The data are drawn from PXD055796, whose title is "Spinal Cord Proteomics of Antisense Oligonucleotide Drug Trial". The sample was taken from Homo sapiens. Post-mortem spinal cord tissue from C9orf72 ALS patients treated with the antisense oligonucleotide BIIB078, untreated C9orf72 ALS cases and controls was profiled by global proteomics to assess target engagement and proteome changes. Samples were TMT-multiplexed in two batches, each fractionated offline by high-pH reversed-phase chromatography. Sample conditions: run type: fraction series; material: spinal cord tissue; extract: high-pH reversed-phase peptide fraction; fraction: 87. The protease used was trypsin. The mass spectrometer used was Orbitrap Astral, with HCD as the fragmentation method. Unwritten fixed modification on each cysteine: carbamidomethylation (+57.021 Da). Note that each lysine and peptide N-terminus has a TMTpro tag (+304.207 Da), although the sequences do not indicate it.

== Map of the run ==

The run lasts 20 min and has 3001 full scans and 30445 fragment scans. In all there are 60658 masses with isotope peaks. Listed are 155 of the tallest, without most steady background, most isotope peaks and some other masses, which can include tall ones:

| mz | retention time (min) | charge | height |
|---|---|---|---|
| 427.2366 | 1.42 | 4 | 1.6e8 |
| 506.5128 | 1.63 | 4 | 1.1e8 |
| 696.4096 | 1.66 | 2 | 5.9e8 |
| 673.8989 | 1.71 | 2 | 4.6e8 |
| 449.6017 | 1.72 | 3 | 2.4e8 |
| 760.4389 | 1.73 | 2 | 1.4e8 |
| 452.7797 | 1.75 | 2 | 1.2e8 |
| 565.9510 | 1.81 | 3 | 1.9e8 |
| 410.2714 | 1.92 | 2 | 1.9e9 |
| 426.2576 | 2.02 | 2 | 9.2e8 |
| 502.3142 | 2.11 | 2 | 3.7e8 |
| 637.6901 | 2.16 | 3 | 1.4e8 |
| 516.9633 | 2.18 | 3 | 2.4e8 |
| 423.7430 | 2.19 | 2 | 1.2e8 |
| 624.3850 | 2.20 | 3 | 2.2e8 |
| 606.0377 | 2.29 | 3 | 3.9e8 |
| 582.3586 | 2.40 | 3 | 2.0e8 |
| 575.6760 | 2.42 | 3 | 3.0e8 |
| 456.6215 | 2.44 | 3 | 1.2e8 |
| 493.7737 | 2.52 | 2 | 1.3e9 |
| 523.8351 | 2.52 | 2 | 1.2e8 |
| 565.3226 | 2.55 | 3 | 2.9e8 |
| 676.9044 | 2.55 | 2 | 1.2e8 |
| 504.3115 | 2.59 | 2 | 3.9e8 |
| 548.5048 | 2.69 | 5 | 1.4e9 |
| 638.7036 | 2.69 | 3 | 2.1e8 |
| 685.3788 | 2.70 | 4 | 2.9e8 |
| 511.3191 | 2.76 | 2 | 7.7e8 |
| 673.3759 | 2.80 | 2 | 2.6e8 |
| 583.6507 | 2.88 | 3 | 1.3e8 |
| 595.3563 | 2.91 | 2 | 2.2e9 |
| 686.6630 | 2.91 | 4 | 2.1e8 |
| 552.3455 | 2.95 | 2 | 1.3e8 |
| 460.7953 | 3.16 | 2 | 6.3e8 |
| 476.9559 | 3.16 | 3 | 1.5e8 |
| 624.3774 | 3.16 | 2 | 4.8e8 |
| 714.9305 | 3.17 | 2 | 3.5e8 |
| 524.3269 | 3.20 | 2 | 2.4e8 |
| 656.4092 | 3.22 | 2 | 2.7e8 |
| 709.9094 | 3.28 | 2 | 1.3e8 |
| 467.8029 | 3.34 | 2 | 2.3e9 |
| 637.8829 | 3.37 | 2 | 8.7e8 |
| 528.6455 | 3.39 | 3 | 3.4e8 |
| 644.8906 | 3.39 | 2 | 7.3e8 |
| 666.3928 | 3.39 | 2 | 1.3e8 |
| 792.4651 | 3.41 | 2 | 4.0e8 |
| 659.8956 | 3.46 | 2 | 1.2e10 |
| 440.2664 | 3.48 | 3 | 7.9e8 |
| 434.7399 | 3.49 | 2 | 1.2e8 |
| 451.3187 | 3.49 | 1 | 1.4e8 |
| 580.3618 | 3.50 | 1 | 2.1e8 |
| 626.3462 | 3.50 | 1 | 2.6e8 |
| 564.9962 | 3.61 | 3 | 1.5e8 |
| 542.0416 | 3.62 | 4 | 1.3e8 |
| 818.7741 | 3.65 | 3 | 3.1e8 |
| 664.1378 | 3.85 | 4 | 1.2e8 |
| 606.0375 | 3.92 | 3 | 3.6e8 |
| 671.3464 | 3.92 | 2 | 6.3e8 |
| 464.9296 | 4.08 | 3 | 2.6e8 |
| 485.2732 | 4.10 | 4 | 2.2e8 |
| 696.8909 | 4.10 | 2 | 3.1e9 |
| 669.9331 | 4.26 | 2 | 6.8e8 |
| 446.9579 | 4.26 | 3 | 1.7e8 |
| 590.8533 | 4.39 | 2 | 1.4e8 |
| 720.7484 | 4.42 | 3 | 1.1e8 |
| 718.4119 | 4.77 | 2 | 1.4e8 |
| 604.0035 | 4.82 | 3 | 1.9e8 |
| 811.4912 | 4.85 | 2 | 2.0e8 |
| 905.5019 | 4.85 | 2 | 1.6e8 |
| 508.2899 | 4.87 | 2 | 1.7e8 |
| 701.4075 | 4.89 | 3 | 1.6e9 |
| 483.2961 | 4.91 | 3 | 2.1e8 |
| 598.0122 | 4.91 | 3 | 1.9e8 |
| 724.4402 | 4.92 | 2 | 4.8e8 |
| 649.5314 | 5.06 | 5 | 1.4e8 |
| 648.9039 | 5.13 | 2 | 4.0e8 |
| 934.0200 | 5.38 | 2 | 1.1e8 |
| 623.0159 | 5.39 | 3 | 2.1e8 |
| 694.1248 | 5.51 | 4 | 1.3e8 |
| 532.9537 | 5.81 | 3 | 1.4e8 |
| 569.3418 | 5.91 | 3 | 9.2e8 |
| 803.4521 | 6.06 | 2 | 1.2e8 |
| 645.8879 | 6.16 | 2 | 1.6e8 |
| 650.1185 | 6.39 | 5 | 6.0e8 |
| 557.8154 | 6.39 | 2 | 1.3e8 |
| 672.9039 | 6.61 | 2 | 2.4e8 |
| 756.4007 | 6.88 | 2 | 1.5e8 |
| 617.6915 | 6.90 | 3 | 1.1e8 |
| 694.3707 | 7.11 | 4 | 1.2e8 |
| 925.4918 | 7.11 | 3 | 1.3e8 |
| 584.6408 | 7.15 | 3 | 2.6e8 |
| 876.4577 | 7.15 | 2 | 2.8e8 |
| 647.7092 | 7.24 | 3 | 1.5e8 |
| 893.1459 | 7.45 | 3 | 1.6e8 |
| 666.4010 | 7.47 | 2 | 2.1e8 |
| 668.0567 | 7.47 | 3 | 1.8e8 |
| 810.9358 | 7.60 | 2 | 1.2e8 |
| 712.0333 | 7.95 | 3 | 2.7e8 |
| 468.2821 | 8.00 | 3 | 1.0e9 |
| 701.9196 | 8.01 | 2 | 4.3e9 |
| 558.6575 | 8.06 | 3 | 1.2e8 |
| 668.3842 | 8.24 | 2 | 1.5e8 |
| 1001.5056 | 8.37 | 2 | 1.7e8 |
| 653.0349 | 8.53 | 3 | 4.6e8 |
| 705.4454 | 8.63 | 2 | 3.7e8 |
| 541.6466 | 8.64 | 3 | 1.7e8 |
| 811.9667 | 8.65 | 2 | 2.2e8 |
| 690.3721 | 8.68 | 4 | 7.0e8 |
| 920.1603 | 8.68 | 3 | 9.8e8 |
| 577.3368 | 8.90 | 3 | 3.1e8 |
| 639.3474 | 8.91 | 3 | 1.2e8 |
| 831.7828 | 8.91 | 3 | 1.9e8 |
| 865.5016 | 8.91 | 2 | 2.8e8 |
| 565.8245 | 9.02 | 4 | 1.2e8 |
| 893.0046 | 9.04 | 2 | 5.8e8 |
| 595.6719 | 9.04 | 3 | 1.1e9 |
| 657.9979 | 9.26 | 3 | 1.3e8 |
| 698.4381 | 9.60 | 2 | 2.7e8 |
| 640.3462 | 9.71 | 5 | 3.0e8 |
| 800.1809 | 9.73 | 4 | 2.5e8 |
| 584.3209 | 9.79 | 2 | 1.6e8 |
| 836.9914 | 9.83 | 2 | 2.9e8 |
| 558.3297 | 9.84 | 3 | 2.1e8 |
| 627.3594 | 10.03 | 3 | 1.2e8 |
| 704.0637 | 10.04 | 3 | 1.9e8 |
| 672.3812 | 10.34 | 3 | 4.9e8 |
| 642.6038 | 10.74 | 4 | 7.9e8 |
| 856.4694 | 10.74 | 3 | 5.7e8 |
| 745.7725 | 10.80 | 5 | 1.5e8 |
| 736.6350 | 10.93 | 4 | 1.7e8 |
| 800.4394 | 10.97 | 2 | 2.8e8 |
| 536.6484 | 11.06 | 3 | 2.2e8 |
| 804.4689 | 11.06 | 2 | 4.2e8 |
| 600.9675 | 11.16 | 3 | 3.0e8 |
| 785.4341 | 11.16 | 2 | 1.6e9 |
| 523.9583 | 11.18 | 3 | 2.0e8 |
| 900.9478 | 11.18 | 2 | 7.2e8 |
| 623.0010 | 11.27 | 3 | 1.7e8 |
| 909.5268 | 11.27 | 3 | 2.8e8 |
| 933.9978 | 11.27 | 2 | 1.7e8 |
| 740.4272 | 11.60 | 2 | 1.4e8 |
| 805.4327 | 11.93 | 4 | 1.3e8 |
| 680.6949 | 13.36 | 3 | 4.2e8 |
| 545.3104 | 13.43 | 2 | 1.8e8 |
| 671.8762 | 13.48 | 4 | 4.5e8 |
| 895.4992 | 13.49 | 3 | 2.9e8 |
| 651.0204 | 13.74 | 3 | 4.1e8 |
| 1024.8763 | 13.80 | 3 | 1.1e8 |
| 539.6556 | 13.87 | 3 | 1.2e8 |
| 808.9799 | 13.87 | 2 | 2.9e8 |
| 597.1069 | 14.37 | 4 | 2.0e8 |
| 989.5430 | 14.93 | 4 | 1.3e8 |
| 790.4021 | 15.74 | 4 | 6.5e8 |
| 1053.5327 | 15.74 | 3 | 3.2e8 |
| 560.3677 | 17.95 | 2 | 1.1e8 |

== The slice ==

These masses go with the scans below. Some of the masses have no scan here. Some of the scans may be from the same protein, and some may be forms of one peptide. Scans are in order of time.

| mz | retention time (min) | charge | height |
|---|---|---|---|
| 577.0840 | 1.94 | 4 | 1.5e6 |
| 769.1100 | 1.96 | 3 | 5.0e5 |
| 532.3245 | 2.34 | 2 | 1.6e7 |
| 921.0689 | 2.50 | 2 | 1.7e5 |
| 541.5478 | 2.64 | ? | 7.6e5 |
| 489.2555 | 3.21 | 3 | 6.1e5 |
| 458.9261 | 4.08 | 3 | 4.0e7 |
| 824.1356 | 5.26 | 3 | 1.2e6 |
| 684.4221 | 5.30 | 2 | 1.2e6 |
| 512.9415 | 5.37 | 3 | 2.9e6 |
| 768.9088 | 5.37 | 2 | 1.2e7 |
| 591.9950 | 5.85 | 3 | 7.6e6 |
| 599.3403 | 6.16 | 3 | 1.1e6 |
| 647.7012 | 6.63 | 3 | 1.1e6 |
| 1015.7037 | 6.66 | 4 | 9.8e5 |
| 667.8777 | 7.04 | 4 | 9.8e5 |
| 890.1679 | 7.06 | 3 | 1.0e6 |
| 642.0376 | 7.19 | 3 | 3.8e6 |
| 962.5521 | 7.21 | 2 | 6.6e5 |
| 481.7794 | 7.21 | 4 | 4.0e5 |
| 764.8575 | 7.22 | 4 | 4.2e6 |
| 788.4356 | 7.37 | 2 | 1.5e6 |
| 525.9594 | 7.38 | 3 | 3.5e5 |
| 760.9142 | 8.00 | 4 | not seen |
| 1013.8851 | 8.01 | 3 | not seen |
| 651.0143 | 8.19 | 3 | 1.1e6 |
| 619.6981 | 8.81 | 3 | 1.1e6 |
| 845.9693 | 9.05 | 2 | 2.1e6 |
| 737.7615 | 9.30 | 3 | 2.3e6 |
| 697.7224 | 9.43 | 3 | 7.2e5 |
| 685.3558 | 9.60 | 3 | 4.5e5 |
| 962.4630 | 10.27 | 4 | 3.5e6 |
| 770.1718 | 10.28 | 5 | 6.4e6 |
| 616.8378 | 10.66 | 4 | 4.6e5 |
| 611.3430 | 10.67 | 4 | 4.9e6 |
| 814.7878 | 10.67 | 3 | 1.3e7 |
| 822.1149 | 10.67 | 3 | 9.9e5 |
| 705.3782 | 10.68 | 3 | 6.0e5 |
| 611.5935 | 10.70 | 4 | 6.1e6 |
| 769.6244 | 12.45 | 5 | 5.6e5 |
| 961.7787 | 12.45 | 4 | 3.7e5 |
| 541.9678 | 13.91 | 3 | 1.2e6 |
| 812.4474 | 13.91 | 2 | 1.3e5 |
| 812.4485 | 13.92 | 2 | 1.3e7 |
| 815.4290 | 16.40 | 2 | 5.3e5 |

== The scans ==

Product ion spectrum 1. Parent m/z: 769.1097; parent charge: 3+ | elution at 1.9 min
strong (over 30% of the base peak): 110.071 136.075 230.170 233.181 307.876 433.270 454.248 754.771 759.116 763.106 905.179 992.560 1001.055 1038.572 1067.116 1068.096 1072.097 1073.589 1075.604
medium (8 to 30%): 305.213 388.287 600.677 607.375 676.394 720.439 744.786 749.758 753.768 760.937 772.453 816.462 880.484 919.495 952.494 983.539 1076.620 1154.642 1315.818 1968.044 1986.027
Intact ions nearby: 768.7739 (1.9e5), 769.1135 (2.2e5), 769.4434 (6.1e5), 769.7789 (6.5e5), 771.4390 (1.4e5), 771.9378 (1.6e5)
Fragment assignments: [(607.38, "y5^2+"), (772.45, "y8^2+ +TQT"), (880.48, "y10^2+ +ES"), (433.27, "b1 +Q"), (919.50, "b11-NH3^2+"), (763.11, "precursor-H2O^3+"), (305.21, "cleaved tag")]
Sequences that fit:
  QLESTQTESNKK, 0.90

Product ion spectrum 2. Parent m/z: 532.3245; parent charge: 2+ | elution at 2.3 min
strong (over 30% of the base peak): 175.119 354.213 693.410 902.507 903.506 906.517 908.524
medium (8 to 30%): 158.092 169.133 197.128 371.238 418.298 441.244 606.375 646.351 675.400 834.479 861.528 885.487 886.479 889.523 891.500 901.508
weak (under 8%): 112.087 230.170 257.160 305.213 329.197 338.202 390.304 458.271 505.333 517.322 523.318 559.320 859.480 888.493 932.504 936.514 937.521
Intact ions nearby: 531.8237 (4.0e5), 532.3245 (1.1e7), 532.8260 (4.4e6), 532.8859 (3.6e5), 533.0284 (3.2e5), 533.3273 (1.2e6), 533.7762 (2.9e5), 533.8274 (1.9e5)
Fragment assignments: [(175.12, "y1 +R"), (371.24, "y3 +PV"), (458.27, "y4 +S"), (559.32, "y5 +T"), (646.35, "y6 +S"), (418.30, "b1 +L"), (505.33, "b2 +S"), (606.38, "b3 +T"), (693.41, "b4 +S"), (889.52, "b6 +PV"), (158.09, "y1-NH3"), (257.16, "y2-NH3"), (354.21, "y3-NH3"), (441.24, "y4-NH3"), (675.40, "b4-H2O"), (390.30, "a1"), (523.32, "precursor-H2O^2+"), (112.09, "imm R-NH3"), (305.21, "cleaved tag")]
Sequences that fit:
  LSTSPVR, 0.99

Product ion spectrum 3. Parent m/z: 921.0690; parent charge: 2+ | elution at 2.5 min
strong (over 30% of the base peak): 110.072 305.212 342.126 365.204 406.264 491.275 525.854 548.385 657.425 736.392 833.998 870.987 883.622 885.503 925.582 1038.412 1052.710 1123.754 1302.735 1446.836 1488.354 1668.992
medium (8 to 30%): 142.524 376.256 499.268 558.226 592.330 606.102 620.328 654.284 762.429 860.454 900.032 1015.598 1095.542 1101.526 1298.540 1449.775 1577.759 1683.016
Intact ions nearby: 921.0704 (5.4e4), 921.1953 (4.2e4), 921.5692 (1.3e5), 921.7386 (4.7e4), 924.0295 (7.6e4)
Fragment assignments: [(883.62, "y2 +KK"), (376.26, "b1 +A"), (491.28, "b2 +D"), (620.33, "b3 +E"), (592.33, "a3"), (305.21, "cleaved tag")]
Sequences that fit:
  ADEVAPAKK, 0.90

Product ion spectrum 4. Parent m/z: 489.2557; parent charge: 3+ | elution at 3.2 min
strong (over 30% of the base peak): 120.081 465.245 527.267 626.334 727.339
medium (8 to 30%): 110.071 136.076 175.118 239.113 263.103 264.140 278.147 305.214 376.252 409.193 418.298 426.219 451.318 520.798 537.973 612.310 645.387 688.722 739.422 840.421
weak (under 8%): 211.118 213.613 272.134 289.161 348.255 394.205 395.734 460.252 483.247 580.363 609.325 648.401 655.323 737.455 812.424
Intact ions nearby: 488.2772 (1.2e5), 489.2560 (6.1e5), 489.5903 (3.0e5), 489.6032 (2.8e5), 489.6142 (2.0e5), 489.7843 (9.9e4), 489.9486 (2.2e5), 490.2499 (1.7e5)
Fragment assignments: [(175.12, "y1 +R"), (289.16, "y2 +N"), (426.22, "y3 +H"), (213.61, "y3^2+"), (527.27, "y4 +T"), (264.14, "y4^2+"), (626.33, "y5 +V"), (739.42, "y6 +L"), (465.25, "b1 +C"), (612.31, "b2 +F"), (727.34, "b3 +D"), (840.42, "b4 +L"), (272.13, "y2-NH3"), (409.19, "y3-NH3"), (812.42, "a4"), (483.25, "precursor-H2O^3+"), (211.12, "int(TH-CO)"), (239.11, "int(TH)"), (263.10, "int(FD)"), (110.07, "imm H"), (120.08, "imm F"), (305.21, "cleaved tag")]
Sequences that fit:
  CFDLVTHNR, 0.99

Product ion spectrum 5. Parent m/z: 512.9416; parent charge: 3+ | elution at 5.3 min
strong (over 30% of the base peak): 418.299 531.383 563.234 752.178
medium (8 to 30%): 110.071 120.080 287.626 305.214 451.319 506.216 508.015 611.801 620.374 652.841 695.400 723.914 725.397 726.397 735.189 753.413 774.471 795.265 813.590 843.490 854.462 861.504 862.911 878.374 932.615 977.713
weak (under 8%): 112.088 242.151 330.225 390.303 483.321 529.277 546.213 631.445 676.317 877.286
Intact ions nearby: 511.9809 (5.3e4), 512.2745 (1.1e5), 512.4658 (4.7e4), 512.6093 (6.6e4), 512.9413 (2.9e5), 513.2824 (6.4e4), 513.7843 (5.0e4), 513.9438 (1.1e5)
Fragment assignments: [(506.22, "y4"), (563.23, "y5 +G"), (676.32, "y6 +L"), (878.37, "y8 +DS"), (418.30, "b1 +I"), (531.38, "b2 +L"), (774.47, "b4 +QD"), (861.50, "b5 +S"), (546.21, "y5-NH3"), (843.49, "b5-H2O"), (390.30, "a1"), (631.45, "a3"), (242.15, "int(LQ)"), (112.09, "imm R-NH3"), (305.21, "cleaved tag")]
Sequences that fit:
  ILQDSLGGNCR, 0.99

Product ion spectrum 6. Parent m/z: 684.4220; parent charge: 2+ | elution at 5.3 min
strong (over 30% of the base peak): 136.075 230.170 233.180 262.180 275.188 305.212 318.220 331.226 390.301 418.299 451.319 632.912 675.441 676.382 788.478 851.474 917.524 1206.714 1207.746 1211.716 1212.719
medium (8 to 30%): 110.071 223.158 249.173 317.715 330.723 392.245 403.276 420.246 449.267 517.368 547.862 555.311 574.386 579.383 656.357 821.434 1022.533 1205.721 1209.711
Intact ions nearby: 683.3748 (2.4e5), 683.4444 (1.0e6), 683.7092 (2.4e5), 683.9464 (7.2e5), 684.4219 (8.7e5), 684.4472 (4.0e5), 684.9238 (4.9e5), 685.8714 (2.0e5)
Fragment assignments: [(451.32, "y1 +K"), (851.47, "y5"), (418.30, "b1 +L"), (517.37, "b2 +V"), (574.39, "b3 +G"), (788.48, "b5 +VD"), (917.52, "b6 +E"), (390.30, "a1"), (305.21, "cleaved tag")]
Sequences that fit:
  LVGVDEK, 0.95

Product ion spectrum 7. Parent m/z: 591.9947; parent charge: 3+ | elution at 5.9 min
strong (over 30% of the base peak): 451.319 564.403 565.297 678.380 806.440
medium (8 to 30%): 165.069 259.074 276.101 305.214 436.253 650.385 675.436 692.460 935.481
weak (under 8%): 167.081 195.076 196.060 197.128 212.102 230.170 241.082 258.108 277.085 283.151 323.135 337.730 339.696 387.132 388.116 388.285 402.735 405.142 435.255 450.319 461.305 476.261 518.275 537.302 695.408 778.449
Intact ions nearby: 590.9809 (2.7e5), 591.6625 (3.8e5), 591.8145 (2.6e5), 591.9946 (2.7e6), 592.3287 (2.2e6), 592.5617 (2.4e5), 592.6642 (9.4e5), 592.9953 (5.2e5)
Fragment assignments: [(451.32, "y1 +K"), (564.40, "y2 +L"), (692.46, "y3 +Q"), (436.25, "b1 +M"), (565.30, "b2 +E"), (678.38, "b3 +L"), (806.44, "b4 +Q"), (935.48, "b5 +E"), (675.44, "y3-NH3"), (476.26, "y5-NH3^2+"), (537.30, "a2"), (650.39, "a3"), (778.45, "a4"), (258.11, "int(QE)"), (259.07, "int(EM[+15.9949]-H2O)"), (276.10, "int(M[+15.9949]Q)"), (277.09, "int(EM[+15.9949])"), (387.13, "int(QEM[+15.9949]-H2O)"), (405.14, "int(QEM[+15.9949])"), (305.21, "cleaved tag")]
Sequences that fit:
  MELQEM[+15.9949]QLK, 0.60
  MEIQEM[+15.9949]QLK, 0.40
The sequence fits with Ile and with Leu.

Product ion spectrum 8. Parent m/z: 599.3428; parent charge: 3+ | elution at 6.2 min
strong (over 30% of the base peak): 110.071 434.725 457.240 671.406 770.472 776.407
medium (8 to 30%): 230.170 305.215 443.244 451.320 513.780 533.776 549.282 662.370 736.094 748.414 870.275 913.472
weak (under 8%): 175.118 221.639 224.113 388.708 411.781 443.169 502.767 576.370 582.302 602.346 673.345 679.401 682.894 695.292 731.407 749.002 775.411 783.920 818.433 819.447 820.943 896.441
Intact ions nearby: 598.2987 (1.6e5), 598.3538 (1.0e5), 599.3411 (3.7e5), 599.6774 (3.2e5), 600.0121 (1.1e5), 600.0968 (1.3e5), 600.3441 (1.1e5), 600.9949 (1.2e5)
Fragment assignments: [(451.32, "y1 +K"), (671.41, "y3 +GY"), (770.47, "y4 +V"), (549.28, "b2 +ED"), (662.37, "b3 +L"), (776.41, "b4 +N"), (913.47, "b5 +H"), (457.24, "b5^2+"), (513.78, "b6^2+ +L"), (673.35, "b9^2+ +VGY"), (896.44, "b5-NH3"), (748.41, "a4"), (110.07, "imm H"), (305.22, "cleaved tag")]
Sequences that fit:
  EDLNHLVGYK, 0.99

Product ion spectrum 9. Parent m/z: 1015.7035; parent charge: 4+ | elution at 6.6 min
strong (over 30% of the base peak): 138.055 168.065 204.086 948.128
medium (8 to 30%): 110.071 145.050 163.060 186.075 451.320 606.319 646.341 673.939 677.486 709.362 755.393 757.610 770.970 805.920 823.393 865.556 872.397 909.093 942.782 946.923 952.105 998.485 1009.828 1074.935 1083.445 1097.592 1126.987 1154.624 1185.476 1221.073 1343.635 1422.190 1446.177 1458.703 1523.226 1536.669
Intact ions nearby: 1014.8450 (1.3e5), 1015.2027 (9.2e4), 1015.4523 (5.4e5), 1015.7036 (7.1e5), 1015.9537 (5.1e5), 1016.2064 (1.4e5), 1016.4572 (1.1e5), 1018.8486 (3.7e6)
Fragment assignments: [(451.32, "y1 +K"), (677.49, "y3 +LL"), (1097.59, "y6 +CME"), (1154.62, "y7 +G"), (646.34, "y8^2+ +H"), (755.39, "y10^2+ +AF"), (805.92, "y11^2+ +T"), (606.32, "b2 +WD"), (1083.45, "b15^2+"), (1074.94, "b15-NH3^2+"), (138.06, "ox HexNAc fragment"), (168.07, "ox HexNAc-2H2O"), (186.08, "ox HexNAc-H2O"), (204.09, "ox HexNAc"), (948.13, "Y0^3+"), (1523.23, "Y1^2+"), (110.07, "imm H")]
Sequences that fit:
  WDCHSN[+1216.4229]QTAFHGCMELLK picked at isotope +1, 0.90

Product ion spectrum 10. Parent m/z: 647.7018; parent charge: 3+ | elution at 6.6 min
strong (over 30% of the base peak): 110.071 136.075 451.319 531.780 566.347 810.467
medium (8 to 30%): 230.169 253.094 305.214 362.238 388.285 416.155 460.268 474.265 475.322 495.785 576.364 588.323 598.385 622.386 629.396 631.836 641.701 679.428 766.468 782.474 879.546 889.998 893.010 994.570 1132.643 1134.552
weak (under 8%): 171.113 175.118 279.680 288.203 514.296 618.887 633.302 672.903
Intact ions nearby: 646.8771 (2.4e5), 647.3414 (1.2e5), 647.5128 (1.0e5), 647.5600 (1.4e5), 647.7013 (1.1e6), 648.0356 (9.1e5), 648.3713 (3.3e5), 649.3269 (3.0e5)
Fragment assignments: [(451.32, "y1 +K"), (566.35, "y2 +D"), (679.43, "y3 +L"), (766.47, "y4 +S"), (879.55, "y5 +I"), (994.57, "y6 +D"), (362.24, "b1 +G"), (475.32, "b2 +L"), (576.36, "b3 +T"), (810.47, "b5 +AY"), (474.27, "b6^2+ +H"), (531.78, "b7^2+ +D"), (588.32, "b8^2+ +I"), (631.84, "b9^2+ +S"), (629.40, "b4-H2O"), (782.47, "a5"), (641.70, "precursor-H2O^3+"), (253.09, "int(HD)"), (416.16, "int(YHD)"), (110.07, "imm H"), (136.08, "imm Y"), (305.21, "cleaved tag")]
Sequences that fit:
  GLTAYHDISLDK, 0.99

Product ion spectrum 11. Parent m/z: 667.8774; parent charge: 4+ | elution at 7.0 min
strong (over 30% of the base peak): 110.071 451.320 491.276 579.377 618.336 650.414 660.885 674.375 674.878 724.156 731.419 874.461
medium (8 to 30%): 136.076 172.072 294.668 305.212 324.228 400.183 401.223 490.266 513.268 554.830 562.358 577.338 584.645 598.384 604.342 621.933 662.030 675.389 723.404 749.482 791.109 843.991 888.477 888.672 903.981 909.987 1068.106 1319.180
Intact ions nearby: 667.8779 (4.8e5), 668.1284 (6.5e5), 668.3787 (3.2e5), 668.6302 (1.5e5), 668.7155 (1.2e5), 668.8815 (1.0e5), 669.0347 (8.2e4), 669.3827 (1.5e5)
Fragment assignments: [(451.32, "y1 +K"), (579.38, "y2 +Q"), (650.41, "y3 +A"), (749.48, "y4 +V"), (604.34, "y9^2+"), (660.89, "y10^2+ +L"), (491.28, "b2 +AD"), (888.48, "b7"), (513.27, "b8^2+ +H"), (618.34, "b10^2+ +PL"), (674.88, "b11^2+ +L"), (731.42, "b12^2+ +L"), (874.46, "b15^2+ +NGD"), (909.99, "b16^2+ +A"), (562.36, "y2-NH3"), (172.07, "int(NG)"), (324.23, "int(PLL)"), (400.18, "int(LNGD)"), (110.07, "imm H"), (305.21, "cleaved tag")]
Sequences that fit:
  ADPAAASHPLLLNGDATVAQK, 0.99

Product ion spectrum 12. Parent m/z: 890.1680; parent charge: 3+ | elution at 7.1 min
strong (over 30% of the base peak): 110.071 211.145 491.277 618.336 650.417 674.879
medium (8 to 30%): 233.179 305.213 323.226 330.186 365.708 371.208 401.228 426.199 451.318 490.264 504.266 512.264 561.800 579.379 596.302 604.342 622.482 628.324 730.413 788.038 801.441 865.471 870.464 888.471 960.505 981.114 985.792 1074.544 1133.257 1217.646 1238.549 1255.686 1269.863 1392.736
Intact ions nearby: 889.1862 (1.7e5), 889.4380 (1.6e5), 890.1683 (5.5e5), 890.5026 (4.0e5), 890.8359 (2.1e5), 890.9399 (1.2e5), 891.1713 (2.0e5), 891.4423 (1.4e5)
Same neutral mass as scan 11, in a different charge state and at about the same time. Recurring here: that scan's b2, b7, b10^2+, b11^2+, y1, y2, y3 and y9^2+.
Fragment assignments: [(451.32, "y1 +K"), (579.38, "y2 +Q"), (650.42, "y3 +A"), (604.34, "y9^2+"), (491.28, "b2 +AD"), (730.41, "b5 +PAA"), (801.44, "b6 +A"), (888.47, "b7 +S"), (561.80, "b9^2+ +HP"), (618.34, "b10^2+ +L"), (674.88, "b11^2+ +L"), (960.51, "b17^2+"), (870.46, "b7-H2O"), (504.27, "b8-H2O^2+"), (1217.65, "b10-H2O"), (865.47, "b15-H2O^2+"), (211.15, "int(PL)"), (110.07, "imm H"), (305.21, "cleaved tag")]
Sequences that fit:
  ADPAAASHPLLLNGDATVAQK, 0.99

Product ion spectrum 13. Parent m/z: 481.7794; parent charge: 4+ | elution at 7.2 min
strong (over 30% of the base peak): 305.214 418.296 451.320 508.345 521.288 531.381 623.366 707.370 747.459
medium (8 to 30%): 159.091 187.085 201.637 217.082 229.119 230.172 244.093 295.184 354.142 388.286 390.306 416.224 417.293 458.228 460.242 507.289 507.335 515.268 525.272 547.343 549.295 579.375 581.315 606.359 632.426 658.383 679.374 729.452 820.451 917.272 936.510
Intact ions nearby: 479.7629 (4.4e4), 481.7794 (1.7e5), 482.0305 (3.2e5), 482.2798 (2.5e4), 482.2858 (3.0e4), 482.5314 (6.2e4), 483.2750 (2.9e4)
Fragment assignments: [(451.32, "y1 +K"), (579.38, "y2 +Q"), (936.51, "y5 +DQN"), (418.30, "b1 +L"), (531.38, "b2 +I"), (632.43, "b3 +T"), (747.46, "b4 +D"), (460.24, "y5-NH3^2+"), (729.45, "b4-H2O"), (390.31, "a1"), (217.08, "int(TD)"), (229.12, "int(DL)"), (244.09, "int(QD)"), (305.21, "cleaved tag")]
Sequences that fit:
  LITDLQDQNQK, 0.99

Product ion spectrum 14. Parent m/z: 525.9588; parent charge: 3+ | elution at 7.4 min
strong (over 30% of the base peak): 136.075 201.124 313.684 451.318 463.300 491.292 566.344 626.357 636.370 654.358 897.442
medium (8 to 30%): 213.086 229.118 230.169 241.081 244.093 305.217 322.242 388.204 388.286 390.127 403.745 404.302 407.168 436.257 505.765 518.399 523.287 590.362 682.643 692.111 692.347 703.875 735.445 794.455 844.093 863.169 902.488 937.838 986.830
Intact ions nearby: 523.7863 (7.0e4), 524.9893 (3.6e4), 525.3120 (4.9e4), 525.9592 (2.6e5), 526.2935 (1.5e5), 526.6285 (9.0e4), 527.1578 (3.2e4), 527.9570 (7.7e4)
Fragment assignments: [(451.32, "y1 +K"), (566.34, "y2 +D"), (794.46, "y4 +DL"), (491.29, "b1 +W"), (654.36, "b2 +Y"), (897.44, "b4 +QD"), (463.30, "a1"), (626.36, "a2"), (201.12, "int(DL-CO)"), (229.12, "int(DL)"), (244.09, "int(QD)"), (136.08, "imm Y")]
Sequences that fit:
  WYQDLDK, 0.99

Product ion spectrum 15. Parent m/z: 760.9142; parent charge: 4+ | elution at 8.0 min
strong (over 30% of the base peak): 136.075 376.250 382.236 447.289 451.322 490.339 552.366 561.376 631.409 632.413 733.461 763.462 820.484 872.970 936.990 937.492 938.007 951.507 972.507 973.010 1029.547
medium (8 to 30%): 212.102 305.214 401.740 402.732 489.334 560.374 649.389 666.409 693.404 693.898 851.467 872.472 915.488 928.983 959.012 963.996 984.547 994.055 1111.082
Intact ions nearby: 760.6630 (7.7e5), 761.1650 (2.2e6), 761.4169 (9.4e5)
Fragment assignments: [(451.32, "y1 +K"), (552.37, "y2 +T"), (666.41, "y3 +N"), (763.46, "y4 +P"), (382.24, "y4^2+"), (820.48, "y5 +G"), (376.25, "b1 +A"), (447.29, "b2 +A"), (649.39, "y3-NH3"), (401.74, "y5-H2O^2+"), (1111.08, "y17-NH3^2+"), (136.08, "imm Y"), (305.21, "cleaved tag")]
Sequences that fit:
  AAPRTFLRPSPEDEAIYGPNTK picked at isotope +2, 0.85

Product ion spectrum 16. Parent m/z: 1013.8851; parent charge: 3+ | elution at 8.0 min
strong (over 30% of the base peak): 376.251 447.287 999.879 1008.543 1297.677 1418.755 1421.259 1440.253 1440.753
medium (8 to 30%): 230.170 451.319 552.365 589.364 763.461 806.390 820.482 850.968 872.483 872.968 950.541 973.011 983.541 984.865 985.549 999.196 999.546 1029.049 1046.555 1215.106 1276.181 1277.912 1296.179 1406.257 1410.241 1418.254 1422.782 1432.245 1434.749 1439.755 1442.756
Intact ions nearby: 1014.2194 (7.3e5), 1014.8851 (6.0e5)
Fragment assignments: [(451.32, "y1 +K"), (552.37, "y2 +T"), (763.46, "y4 +PN"), (820.48, "y5 +G"), (983.54, "y6 +Y"), (376.25, "b1 +A"), (447.29, "b2 +A"), (1029.05, "b16^2+")]
Sequences that fit:
  AAPR[+0.9840]TFLRPSPEDEAIYGPNTK, 0.20
  AAPRTFLR[+0.9840]PSPEDEAIYGPNTK, 0.10
Same sequence; the site is what is uncertain.

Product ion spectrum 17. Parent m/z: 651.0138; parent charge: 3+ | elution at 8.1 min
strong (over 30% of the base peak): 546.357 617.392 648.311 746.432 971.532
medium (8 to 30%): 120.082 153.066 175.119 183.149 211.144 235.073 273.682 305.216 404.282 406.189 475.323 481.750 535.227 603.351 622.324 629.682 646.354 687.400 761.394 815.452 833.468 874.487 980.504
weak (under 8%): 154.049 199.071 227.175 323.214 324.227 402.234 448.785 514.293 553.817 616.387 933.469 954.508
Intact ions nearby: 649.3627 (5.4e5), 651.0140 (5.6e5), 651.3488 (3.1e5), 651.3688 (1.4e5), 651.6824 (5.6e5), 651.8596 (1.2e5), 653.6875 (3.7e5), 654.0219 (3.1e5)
Fragment assignments: [(175.12, "y1 +R"), (406.19, "y3 +CA"), (535.23, "y4 +E"), (648.31, "y5 +L"), (761.39, "y6 +L"), (874.49, "y7 +L"), (971.53, "y8 +P"), (404.28, "b1 +V"), (475.32, "b2 +A"), (546.36, "b3 +A"), (617.39, "b4 +A"), (746.43, "b5 +E"), (833.47, "b6 +S"), (980.50, "b7 +M[+15.9949]"), (954.51, "y8-NH3"), (815.45, "b6-H2O"), (629.68, "precursor-CH4SO^3+"), (183.15, "int(PL-CO)"), (211.14, "int(PL)"), (227.18, "int(LL)"), (235.07, "int(SM[+15.9949])"), (324.23, "int(PLL)"), (305.22, "cleaved tag")]
Sequences that fit:
  VAAAESM[+15.9949]PLLLECAR, 0.99

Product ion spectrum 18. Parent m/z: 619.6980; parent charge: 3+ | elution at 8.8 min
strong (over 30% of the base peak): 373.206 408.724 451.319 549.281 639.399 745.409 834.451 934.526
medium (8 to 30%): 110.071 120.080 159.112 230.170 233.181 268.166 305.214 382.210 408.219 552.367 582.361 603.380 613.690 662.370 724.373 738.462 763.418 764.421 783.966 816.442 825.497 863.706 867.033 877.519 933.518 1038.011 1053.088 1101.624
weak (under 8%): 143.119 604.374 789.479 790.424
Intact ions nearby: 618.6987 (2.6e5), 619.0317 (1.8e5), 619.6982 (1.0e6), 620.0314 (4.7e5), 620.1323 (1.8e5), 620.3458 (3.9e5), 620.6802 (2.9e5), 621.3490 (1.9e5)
Fragment assignments: [(451.32, "y1 +K"), (552.37, "y2 +T"), (639.40, "y3 +S"), (738.46, "y4 +V"), (825.50, "y5 +S"), (549.28, "b2 +ED"), (662.37, "b3 +L"), (763.42, "b4 +T"), (834.45, "b5 +A"), (933.52, "b6 +V"), (745.41, "b4-H2O"), (816.44, "b5-H2O"), (613.69, "precursor-H2O^3+"), (373.21, "int(VSVS)"), (305.21, "cleaved tag"), (934.53, "b6 M+1")]
Sequences that fit:
  EDLTAVVSVSTK, 0.99

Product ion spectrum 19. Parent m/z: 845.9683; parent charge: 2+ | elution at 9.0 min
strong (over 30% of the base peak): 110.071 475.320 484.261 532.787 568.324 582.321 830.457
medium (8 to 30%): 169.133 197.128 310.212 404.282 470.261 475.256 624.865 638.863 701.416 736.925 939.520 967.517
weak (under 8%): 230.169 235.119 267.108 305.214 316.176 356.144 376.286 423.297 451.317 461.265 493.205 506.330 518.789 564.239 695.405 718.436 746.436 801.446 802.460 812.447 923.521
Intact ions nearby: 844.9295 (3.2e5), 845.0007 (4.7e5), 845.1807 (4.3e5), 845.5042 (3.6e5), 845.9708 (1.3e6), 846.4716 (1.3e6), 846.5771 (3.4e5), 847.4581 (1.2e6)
Fragment assignments: no assignments
Sequences that fit: unidentified

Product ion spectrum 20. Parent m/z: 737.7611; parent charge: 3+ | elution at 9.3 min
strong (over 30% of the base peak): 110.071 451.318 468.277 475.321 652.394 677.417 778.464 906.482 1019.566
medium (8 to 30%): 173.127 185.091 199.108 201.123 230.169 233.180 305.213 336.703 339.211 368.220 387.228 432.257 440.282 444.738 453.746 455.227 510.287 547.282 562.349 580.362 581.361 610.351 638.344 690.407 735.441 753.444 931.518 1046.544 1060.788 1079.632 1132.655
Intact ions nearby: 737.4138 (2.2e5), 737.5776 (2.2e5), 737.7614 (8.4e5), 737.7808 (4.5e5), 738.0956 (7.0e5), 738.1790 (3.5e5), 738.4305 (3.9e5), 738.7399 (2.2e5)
Fragment assignments: [(451.32, "y1 +K"), (580.36, "y2 +E"), (677.42, "y3 +P"), (339.21, "y3^2+"), (778.46, "y4 +T"), (1079.63, "y7 +TTV"), (475.32, "b2 +GI"), (562.35, "b3 +S"), (690.41, "b4 +Q"), (906.48, "b6 +TN[+0.9840]"), (1019.57, "b7 +L"), (1132.66, "b8 +I"), (173.13, "int(IS-CO)"), (199.11, "int(TP)"), (201.12, "int(IS)"), (305.21, "cleaved tag")]
Sequences that fit:
  GISQTN[+0.9840]LITTVTPEK, 0.98

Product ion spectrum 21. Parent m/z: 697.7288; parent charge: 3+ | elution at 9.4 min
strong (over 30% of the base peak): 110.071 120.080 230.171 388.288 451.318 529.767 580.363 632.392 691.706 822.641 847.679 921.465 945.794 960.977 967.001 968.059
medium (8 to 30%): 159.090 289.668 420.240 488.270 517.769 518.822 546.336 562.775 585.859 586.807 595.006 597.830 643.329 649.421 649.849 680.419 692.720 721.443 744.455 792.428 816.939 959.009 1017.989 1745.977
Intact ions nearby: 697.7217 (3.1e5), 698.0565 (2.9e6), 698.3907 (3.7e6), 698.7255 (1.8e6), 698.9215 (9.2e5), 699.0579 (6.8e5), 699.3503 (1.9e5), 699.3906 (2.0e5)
Fragment assignments: [(451.32, "y1 +K"), (580.36, "y2 +E"), (585.86, "y7^2+"), (420.24, "b1 +D"), (632.39, "b3 +LV"), (792.43, "b4 +C"), (921.47, "b5 +E"), (529.77, "b6^2+ +H"), (643.33, "b8^2+ +LN"), (110.07, "imm H")]
Sequences that fit:
  DLVCEHLNLLEK, 0.99

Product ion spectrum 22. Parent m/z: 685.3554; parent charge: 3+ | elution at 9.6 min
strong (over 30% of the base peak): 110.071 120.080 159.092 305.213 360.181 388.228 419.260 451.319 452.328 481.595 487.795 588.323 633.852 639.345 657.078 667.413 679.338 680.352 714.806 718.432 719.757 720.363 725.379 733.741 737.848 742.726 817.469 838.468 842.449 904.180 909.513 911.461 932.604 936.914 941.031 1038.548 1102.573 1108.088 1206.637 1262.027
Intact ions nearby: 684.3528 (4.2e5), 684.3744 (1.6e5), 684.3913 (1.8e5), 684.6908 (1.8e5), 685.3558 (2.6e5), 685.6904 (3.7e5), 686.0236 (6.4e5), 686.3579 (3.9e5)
Fragment assignments: [(588.32, "y4"), (725.38, "y5 +H"), (838.47, "y6 +I"), (909.51, "y7 +A"), (1038.55, "y8 +E"), (1206.64, "y10 +PA"), (419.26, "b1 +N"), (720.36, "b3 +WD"), (110.07, "imm H"), (159.09, "imm W"), (305.21, "cleaved tag")]
Sequences that fit:
  NWDQPAEAIHNWIR, 0.99

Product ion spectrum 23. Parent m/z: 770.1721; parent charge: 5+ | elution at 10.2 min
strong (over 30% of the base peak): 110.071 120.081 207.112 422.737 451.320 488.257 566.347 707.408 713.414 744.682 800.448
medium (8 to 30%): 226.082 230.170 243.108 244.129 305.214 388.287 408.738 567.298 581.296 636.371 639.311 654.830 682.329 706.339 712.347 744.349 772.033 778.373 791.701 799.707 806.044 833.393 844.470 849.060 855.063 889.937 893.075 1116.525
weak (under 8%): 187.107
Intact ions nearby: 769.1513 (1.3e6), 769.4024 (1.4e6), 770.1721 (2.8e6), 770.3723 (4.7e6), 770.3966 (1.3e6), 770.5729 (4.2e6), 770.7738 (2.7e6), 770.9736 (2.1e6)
Fragment assignments: [(451.32, "y1 +K"), (566.35, "y2 +D"), (713.41, "y3 +F"), (800.45, "y4 +S"), (636.37, "b3 +MTV"), (707.41, "b4 +A"), (844.47, "b5 +H"), (422.74, "b5^2+"), (488.26, "b6^2+ +M"), (581.30, "b7^2+ +W"), (654.83, "b8^2+ +F"), (712.35, "b9^2+ +D"), (833.39, "b11^2+ +NQ"), (889.94, "b12^2+ +I"), (639.31, "b13^3+ +H"), (682.33, "b14^3+ +E"), (744.35, "b16^3+ +AD"), (187.11, "int(VS)"), (243.11, "int(NQ)"), (244.13, "int(SGV)"), (110.07, "imm H"), (120.08, "imm F"), (305.21, "cleaved tag"), (744.68, "b16^3+ M+1")]
Sequences that fit:
  MTVAHMWFDNQIHEADTTENQSGVSFDK, 0.99

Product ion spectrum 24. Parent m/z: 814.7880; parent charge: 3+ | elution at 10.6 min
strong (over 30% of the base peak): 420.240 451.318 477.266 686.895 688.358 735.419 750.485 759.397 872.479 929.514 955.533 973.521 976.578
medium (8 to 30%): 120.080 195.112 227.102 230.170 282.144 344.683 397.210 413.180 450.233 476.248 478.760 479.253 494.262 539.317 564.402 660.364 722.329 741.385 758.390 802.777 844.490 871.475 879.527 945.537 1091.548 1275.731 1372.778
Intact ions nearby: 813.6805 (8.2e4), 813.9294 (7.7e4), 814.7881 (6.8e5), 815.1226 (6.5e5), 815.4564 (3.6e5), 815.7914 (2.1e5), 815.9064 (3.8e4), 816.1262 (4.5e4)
Fragment assignments: [(451.32, "y1 +K"), (564.40, "y2 +I"), (750.49, "y3 +W"), (879.53, "y4 +E"), (976.58, "y5 +P"), (539.32, "y6^2+ +T"), (1275.73, "y8 +PT"), (1372.78, "y9 +P"), (686.90, "y9^2+"), (735.42, "y10^2+ +P"), (420.24, "b1 +D"), (477.27, "b2 +G"), (688.36, "b4 +PN"), (759.40, "b5 +A"), (872.48, "b6 +L"), (973.52, "b7 +T"), (741.39, "b5-H2O"), (660.36, "a4"), (844.49, "a6"), (945.54, "a7"), (195.11, "int(PP)"), (227.10, "int(PE)"), (397.21, "int(PPTT)"), (413.18, "int(PEW)"), (494.26, "int(PPPTT)")]
Sequences that fit:
  DGPNALTPPPTTPEWIK, 0.99

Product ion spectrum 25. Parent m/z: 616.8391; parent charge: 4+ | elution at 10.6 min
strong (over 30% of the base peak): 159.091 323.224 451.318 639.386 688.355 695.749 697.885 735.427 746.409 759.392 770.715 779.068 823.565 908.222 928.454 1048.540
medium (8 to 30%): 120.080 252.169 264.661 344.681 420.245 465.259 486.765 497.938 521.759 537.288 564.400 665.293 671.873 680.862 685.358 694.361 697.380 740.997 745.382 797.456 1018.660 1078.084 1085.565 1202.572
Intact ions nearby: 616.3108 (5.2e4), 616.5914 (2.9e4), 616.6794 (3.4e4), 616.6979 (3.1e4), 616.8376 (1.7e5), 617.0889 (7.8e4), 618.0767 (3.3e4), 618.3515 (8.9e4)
Fragment assignments: [(451.32, "y1 +K"), (564.40, "y2 +I"), (697.89, "y9^2+"), (746.41, "y10^2+ +P"), (420.25, "b1 +D"), (688.36, "b4 +GPN"), (759.39, "b5 +A"), (159.09, "imm W")]
Sequences that fit:
  DGPNALTPPPTTPEWIK + a sodium ion in place of a proton (+21.982 Da) (site open), 0.40

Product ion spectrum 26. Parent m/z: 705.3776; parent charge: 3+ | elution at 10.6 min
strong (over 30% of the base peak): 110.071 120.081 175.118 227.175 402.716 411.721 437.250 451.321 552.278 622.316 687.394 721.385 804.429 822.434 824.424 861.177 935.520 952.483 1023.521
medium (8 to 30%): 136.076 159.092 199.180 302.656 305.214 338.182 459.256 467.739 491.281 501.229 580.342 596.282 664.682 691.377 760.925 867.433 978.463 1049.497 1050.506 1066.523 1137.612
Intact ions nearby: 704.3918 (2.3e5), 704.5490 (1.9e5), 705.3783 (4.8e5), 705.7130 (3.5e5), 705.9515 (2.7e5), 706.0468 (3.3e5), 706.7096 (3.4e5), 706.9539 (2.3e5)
Fragment assignments: [(175.12, "y1 +R"), (338.18, "y2 +Y"), (437.25, "y3 +V"), (552.28, "y4 +D"), (1066.52, "y9"), (491.28, "b2 +GE"), (622.32, "b3 +M"), (721.39, "b4 +V"), (822.43, "b5 +T"), (935.52, "b6 +I"), (978.46, "y8-NH3"), (1049.50, "y9-NH3"), (804.43, "b5-H2O"), (199.18, "int(IL-CO)"), (227.18, "int(IL)"), (136.08, "imm Y"), (305.21, "cleaved tag"), (1050.51, "y9-NH3 M+1")]
Sequences that fit:
  GEMVTILAQ[+0.9840]SRADVYR, 0.90

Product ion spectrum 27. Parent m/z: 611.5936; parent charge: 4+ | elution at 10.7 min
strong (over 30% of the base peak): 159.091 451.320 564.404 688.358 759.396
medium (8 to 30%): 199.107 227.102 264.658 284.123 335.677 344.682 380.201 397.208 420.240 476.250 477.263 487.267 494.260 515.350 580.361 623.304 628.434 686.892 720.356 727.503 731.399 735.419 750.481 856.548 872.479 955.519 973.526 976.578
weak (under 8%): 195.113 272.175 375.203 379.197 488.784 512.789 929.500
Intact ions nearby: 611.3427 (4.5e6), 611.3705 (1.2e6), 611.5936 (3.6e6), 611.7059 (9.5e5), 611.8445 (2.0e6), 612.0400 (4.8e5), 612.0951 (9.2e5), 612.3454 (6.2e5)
Fragment assignments: [(451.32, "y1 +K"), (564.40, "y2 +I"), (750.48, "y3 +W"), (976.58, "y5 +PE"), (686.89, "y9^2+"), (735.42, "y10^2+ +P"), (420.24, "b1 +D"), (477.26, "b2 +G"), (688.36, "b4 +PN"), (759.40, "b5 +A"), (872.48, "b6 +L"), (973.53, "b7 +T"), (955.52, "b7-H2O"), (731.40, "a5"), (195.11, "int(PP)"), (199.11, "int(TP)"), (227.10, "int(PE)"), (397.21, "int(PPTT)"), (494.26, "int(PPPTT)"), (623.30, "int(PPTTPE)"), (159.09, "imm W")]
Sequences that fit:
  DGPNALTPPPTTPEWIK picked at isotope +1, 0.99

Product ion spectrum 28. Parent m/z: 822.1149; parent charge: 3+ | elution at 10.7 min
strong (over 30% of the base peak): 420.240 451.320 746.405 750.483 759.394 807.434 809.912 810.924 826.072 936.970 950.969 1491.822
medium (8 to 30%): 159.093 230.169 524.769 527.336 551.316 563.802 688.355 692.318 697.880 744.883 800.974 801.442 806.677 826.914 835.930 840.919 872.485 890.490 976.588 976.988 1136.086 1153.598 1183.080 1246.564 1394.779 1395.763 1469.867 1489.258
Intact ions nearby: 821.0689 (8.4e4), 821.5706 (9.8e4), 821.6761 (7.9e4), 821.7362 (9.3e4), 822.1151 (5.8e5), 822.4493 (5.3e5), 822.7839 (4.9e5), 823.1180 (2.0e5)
Compared with scan 24, the neutral mass is about 21.98 Da heavier. The peaks in common include that scan's b1, b4, b5, b6, y1 and y3. Moved by the same mass, divided by the ion's charge: that scan's y9 to 1394.78, y9^2+ to 697.88, y10^2+ to 746.41.
Fragment assignments: [(451.32, "y1 +K"), (750.48, "y3 +WI"), (1394.78, "y9"), (697.88, "y9^2+"), (1491.82, "y10 +P"), (746.41, "y10^2+"), (420.24, "b1 +D"), (688.36, "b4 +GPN"), (759.39, "b5 +A"), (872.49, "b6 +L"), (159.09, "imm W")]
Sequences that fit:
  DGPNALTPPPTTPEWIK with a sodium ion in place of a proton (+21.982 Da) (unlocalised), 0.90

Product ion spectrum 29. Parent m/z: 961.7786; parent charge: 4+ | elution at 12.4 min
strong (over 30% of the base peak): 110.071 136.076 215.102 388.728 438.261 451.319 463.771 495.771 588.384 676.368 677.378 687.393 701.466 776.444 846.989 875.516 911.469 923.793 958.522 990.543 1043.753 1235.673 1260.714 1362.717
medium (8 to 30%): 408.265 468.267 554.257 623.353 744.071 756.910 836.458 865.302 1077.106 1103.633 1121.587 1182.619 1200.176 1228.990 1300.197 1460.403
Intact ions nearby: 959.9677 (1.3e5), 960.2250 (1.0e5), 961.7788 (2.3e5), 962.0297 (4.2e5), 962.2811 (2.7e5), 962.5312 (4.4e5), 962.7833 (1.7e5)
Fragment assignments: [(451.32, "y1 +K"), (588.38, "y2 +H"), (701.47, "y3 +I"), (1260.71, "y8"), (1200.18, "y16^2+"), (1235.67, "y17^2+ +A"), (1300.20, "y18^2+ +E"), (677.38, "b4"), (776.44, "b5 +V"), (875.52, "b6 +V"), (990.54, "b7 +D"), (1103.63, "b8 +L"), (1077.11, "y13-H2O^2+"), (1362.72, "y20-NH3^2+"), (215.10, "int(VD)"), (110.07, "imm H"), (136.08, "imm Y")]
Sequences that fit:
  EGSVVVDLAAEAGGNFETTKPGELYIHK, 0.90

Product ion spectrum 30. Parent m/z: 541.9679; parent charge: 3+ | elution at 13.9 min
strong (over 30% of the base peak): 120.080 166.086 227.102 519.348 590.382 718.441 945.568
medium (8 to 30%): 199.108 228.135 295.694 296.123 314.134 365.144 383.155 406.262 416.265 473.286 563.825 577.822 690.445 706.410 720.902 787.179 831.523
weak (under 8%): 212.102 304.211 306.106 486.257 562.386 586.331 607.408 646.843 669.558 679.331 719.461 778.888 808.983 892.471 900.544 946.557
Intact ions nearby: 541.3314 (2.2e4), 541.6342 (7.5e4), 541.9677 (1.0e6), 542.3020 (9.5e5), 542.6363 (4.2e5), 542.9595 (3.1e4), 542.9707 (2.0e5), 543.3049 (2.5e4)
Fragment assignments: [(166.09, "y1 +F"), (679.33, "y6"), (406.26, "b1 +T"), (519.35, "b2 +L"), (590.38, "b3 +A"), (718.44, "b4 +Q"), (831.52, "b5 +L"), (945.57, "b6 +N"), (562.39, "a3"), (690.45, "a4"), (199.11, "int(PE-CO)"), (212.10, "int(NP)"), (227.10, "int(PE)"), (228.14, "int(LN)"), (296.12, "int(PES-H2O)"), (314.13, "int(PES)"), (120.08, "imm F")]
Sequences that fit:
  TLAQLNPESSLF, 0.99

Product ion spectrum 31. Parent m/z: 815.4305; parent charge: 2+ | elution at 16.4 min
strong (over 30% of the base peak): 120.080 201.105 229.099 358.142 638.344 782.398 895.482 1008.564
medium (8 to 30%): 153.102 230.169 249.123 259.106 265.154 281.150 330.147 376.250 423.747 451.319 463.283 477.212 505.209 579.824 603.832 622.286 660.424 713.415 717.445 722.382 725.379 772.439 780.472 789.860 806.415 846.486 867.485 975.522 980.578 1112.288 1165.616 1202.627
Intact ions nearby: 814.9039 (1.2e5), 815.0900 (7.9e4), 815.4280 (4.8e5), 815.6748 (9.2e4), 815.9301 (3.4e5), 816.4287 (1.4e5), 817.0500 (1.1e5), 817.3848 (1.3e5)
Fragment assignments: [(265.15, "y2 +FV"), (622.29, "y5 +PME"), (376.25, "b1 +A"), (638.34, "b3 +FD"), (725.38, "b4 +S"), (782.40, "b5 +G"), (895.48, "b6 +I"), (1008.56, "b7 +I"), (867.49, "a6"), (806.42, "precursor-H2O^2+"), (201.11, "int(PM-CO)"), (229.10, "int(PM)"), (358.14, "int(PME)"), (505.21, "int(PMEF)"), (120.08, "imm F")]
Sequences that fit:
  AFDSGIIPMEFV, 0.99

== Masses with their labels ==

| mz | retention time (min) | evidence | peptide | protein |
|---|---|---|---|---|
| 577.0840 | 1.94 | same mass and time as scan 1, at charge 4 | QLESTQTESNKK | KIF5B |
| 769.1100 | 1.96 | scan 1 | QLESTQTESNKK | KIF5B |
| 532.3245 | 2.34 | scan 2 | LSTSPVR | EPB41L3 |
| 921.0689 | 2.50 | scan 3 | ADEVAPAKK | ACLY |
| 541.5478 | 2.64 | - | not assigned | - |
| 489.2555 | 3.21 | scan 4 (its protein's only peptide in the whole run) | CFDLVTHNR | ASAP3 (rests on one peptide) |
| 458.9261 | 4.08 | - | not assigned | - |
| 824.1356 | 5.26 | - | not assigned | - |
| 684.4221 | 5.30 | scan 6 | LVGVDEK | ACLY |
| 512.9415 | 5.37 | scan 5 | ILQDSLGGNCR | KIF5B (or a close relative) |
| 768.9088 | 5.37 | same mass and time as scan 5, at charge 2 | ILQDSLGGNCR | KIF5B (or a close relative) |
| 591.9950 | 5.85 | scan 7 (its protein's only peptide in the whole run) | MELQEM[+15.9949]QLK (I or L uncertain) | TPM2 (or a close relative) (rests on one peptide) |
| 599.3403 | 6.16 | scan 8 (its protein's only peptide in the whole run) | EDLNHLVGYK | NUDT15 (rests on one peptide) |
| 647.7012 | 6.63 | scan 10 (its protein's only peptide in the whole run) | GLTAYHDISLDK | ITM2C (rests on one peptide) |
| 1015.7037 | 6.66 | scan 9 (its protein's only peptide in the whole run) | WDCHSN[+1216.4229]QTAFHGCMELLK picked at isotope +1 | CNTNAP1 (rests on one peptide) |
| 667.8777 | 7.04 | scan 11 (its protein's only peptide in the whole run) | ADPAAASHPLLLNGDATVAQK | MX1 (rests on one peptide) |
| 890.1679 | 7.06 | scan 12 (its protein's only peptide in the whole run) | ADPAAASHPLLLNGDATVAQK | MX1 (rests on one peptide) |
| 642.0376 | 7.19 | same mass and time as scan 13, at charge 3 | LITDLQDQNQK | KIF5B |
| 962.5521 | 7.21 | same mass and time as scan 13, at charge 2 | LITDLQDQNQK | KIF5B |
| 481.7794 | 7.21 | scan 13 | LITDLQDQNQK | KIF5B |
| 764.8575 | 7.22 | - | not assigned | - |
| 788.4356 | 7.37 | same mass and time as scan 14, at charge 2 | WYQDLDK | PCYOX1L |
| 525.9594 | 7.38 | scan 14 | WYQDLDK | PCYOX1L |
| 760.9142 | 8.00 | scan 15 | AAPRTFLRPSPEDEAIYGPNTK picked at isotope +2 | TJP2 |
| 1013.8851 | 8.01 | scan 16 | AAPR[+0.9840]TFLRPSPEDEAIYGPNTK (only a guess) | TJP2, if the peptide is right |
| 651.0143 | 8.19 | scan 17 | VAAAESM[+15.9949]PLLLECAR | IPO5 |
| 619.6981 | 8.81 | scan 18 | EDLTAVVSVSTK | TJP2 |
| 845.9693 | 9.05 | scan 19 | not assigned | - |
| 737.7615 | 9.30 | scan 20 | GISQTN[+0.9840]LITTVTPEK | EPB41L3 |
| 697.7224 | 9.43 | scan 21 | DLVCEHLNLLEK | EPB41L1 |
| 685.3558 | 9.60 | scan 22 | NWDQPAEAIHNWIR | ALDH1L1 |
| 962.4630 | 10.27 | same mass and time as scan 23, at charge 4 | MTVAHMWFDNQIHEADTTENQSGVSFDK | ATP1A1 |
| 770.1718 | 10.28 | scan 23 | MTVAHMWFDNQIHEADTTENQSGVSFDK | ATP1A1 |
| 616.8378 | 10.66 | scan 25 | DGPNALTPPPTTPEWIK with a sodium ion in place of a proton (+21.982 Da) (unlocalised) (only a guess) | ATP1A1, if the peptide is right |
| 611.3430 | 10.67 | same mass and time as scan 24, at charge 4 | DGPNALTPPPTTPEWIK | ATP1A1 |
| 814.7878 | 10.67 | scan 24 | DGPNALTPPPTTPEWIK | ATP1A1 |
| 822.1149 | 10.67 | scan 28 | DGPNALTPPPTTPEWIK and a sodium ion in place of a proton (+21.982 Da), position not fixed by the fragments | ATP1A1 |
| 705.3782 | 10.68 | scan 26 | GEMVTILAQ[+0.9840]SRADVYR | TJP2 |
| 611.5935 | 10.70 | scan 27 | DGPNALTPPPTTPEWIK picked at isotope +1 | ATP1A1 |
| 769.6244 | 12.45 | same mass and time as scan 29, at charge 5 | EGSVVVDLAAEAGGNFETTKPGELYIHK | NNT |
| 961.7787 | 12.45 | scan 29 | EGSVVVDLAAEAGGNFETTKPGELYIHK | NNT |
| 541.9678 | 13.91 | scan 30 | TLAQLNPESSLF | GPI |
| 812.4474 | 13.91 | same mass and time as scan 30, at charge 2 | TLAQLNPESSLF | GPI |
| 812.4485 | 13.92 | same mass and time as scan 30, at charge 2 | TLAQLNPESSLF | GPI |
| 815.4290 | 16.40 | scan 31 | AFDSGIIPMEFV | ACLY |

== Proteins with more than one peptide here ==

- Scans 1, 5 and 13: 3 peptides of Kinesin-1 heavy chain (KIF5B, P33176). These scans cover residues 285-295, 610-621 and 729-739 of its 963 residues. 1 of the peptides could also come from a close relative.
- Scans 2 and 20: 2 peptides of Band 4.1-like protein 3 (EPB41L3, Q9Y2J2). These scans cover residues 458-472 and 759-765 of its 1087 residues.
- Scans 3, 6 and 31: 3 peptides of ATP-citrate synthase (ACLY, P53396). These scans cover residues 153-159, 461-469 and 949-960 of its 1101 residues.
- Scans 15, 18 and 26: 3 peptides of Tight junction protein 2 (TJP2, Q9UDY2). These scans cover residues 490-511, 581-596 and 704-715 of its 1190 residues. Scan 16 may belong here too.
- Scans 23, 24, 27 and 28: 2 peptides of Sodium/potassium-transporting ATPase subunit alpha-1 (ATP1A1, P05023). These scans cover residues 75-91 and 386-413 of its 1023 residues. Scan 25 may belong here too.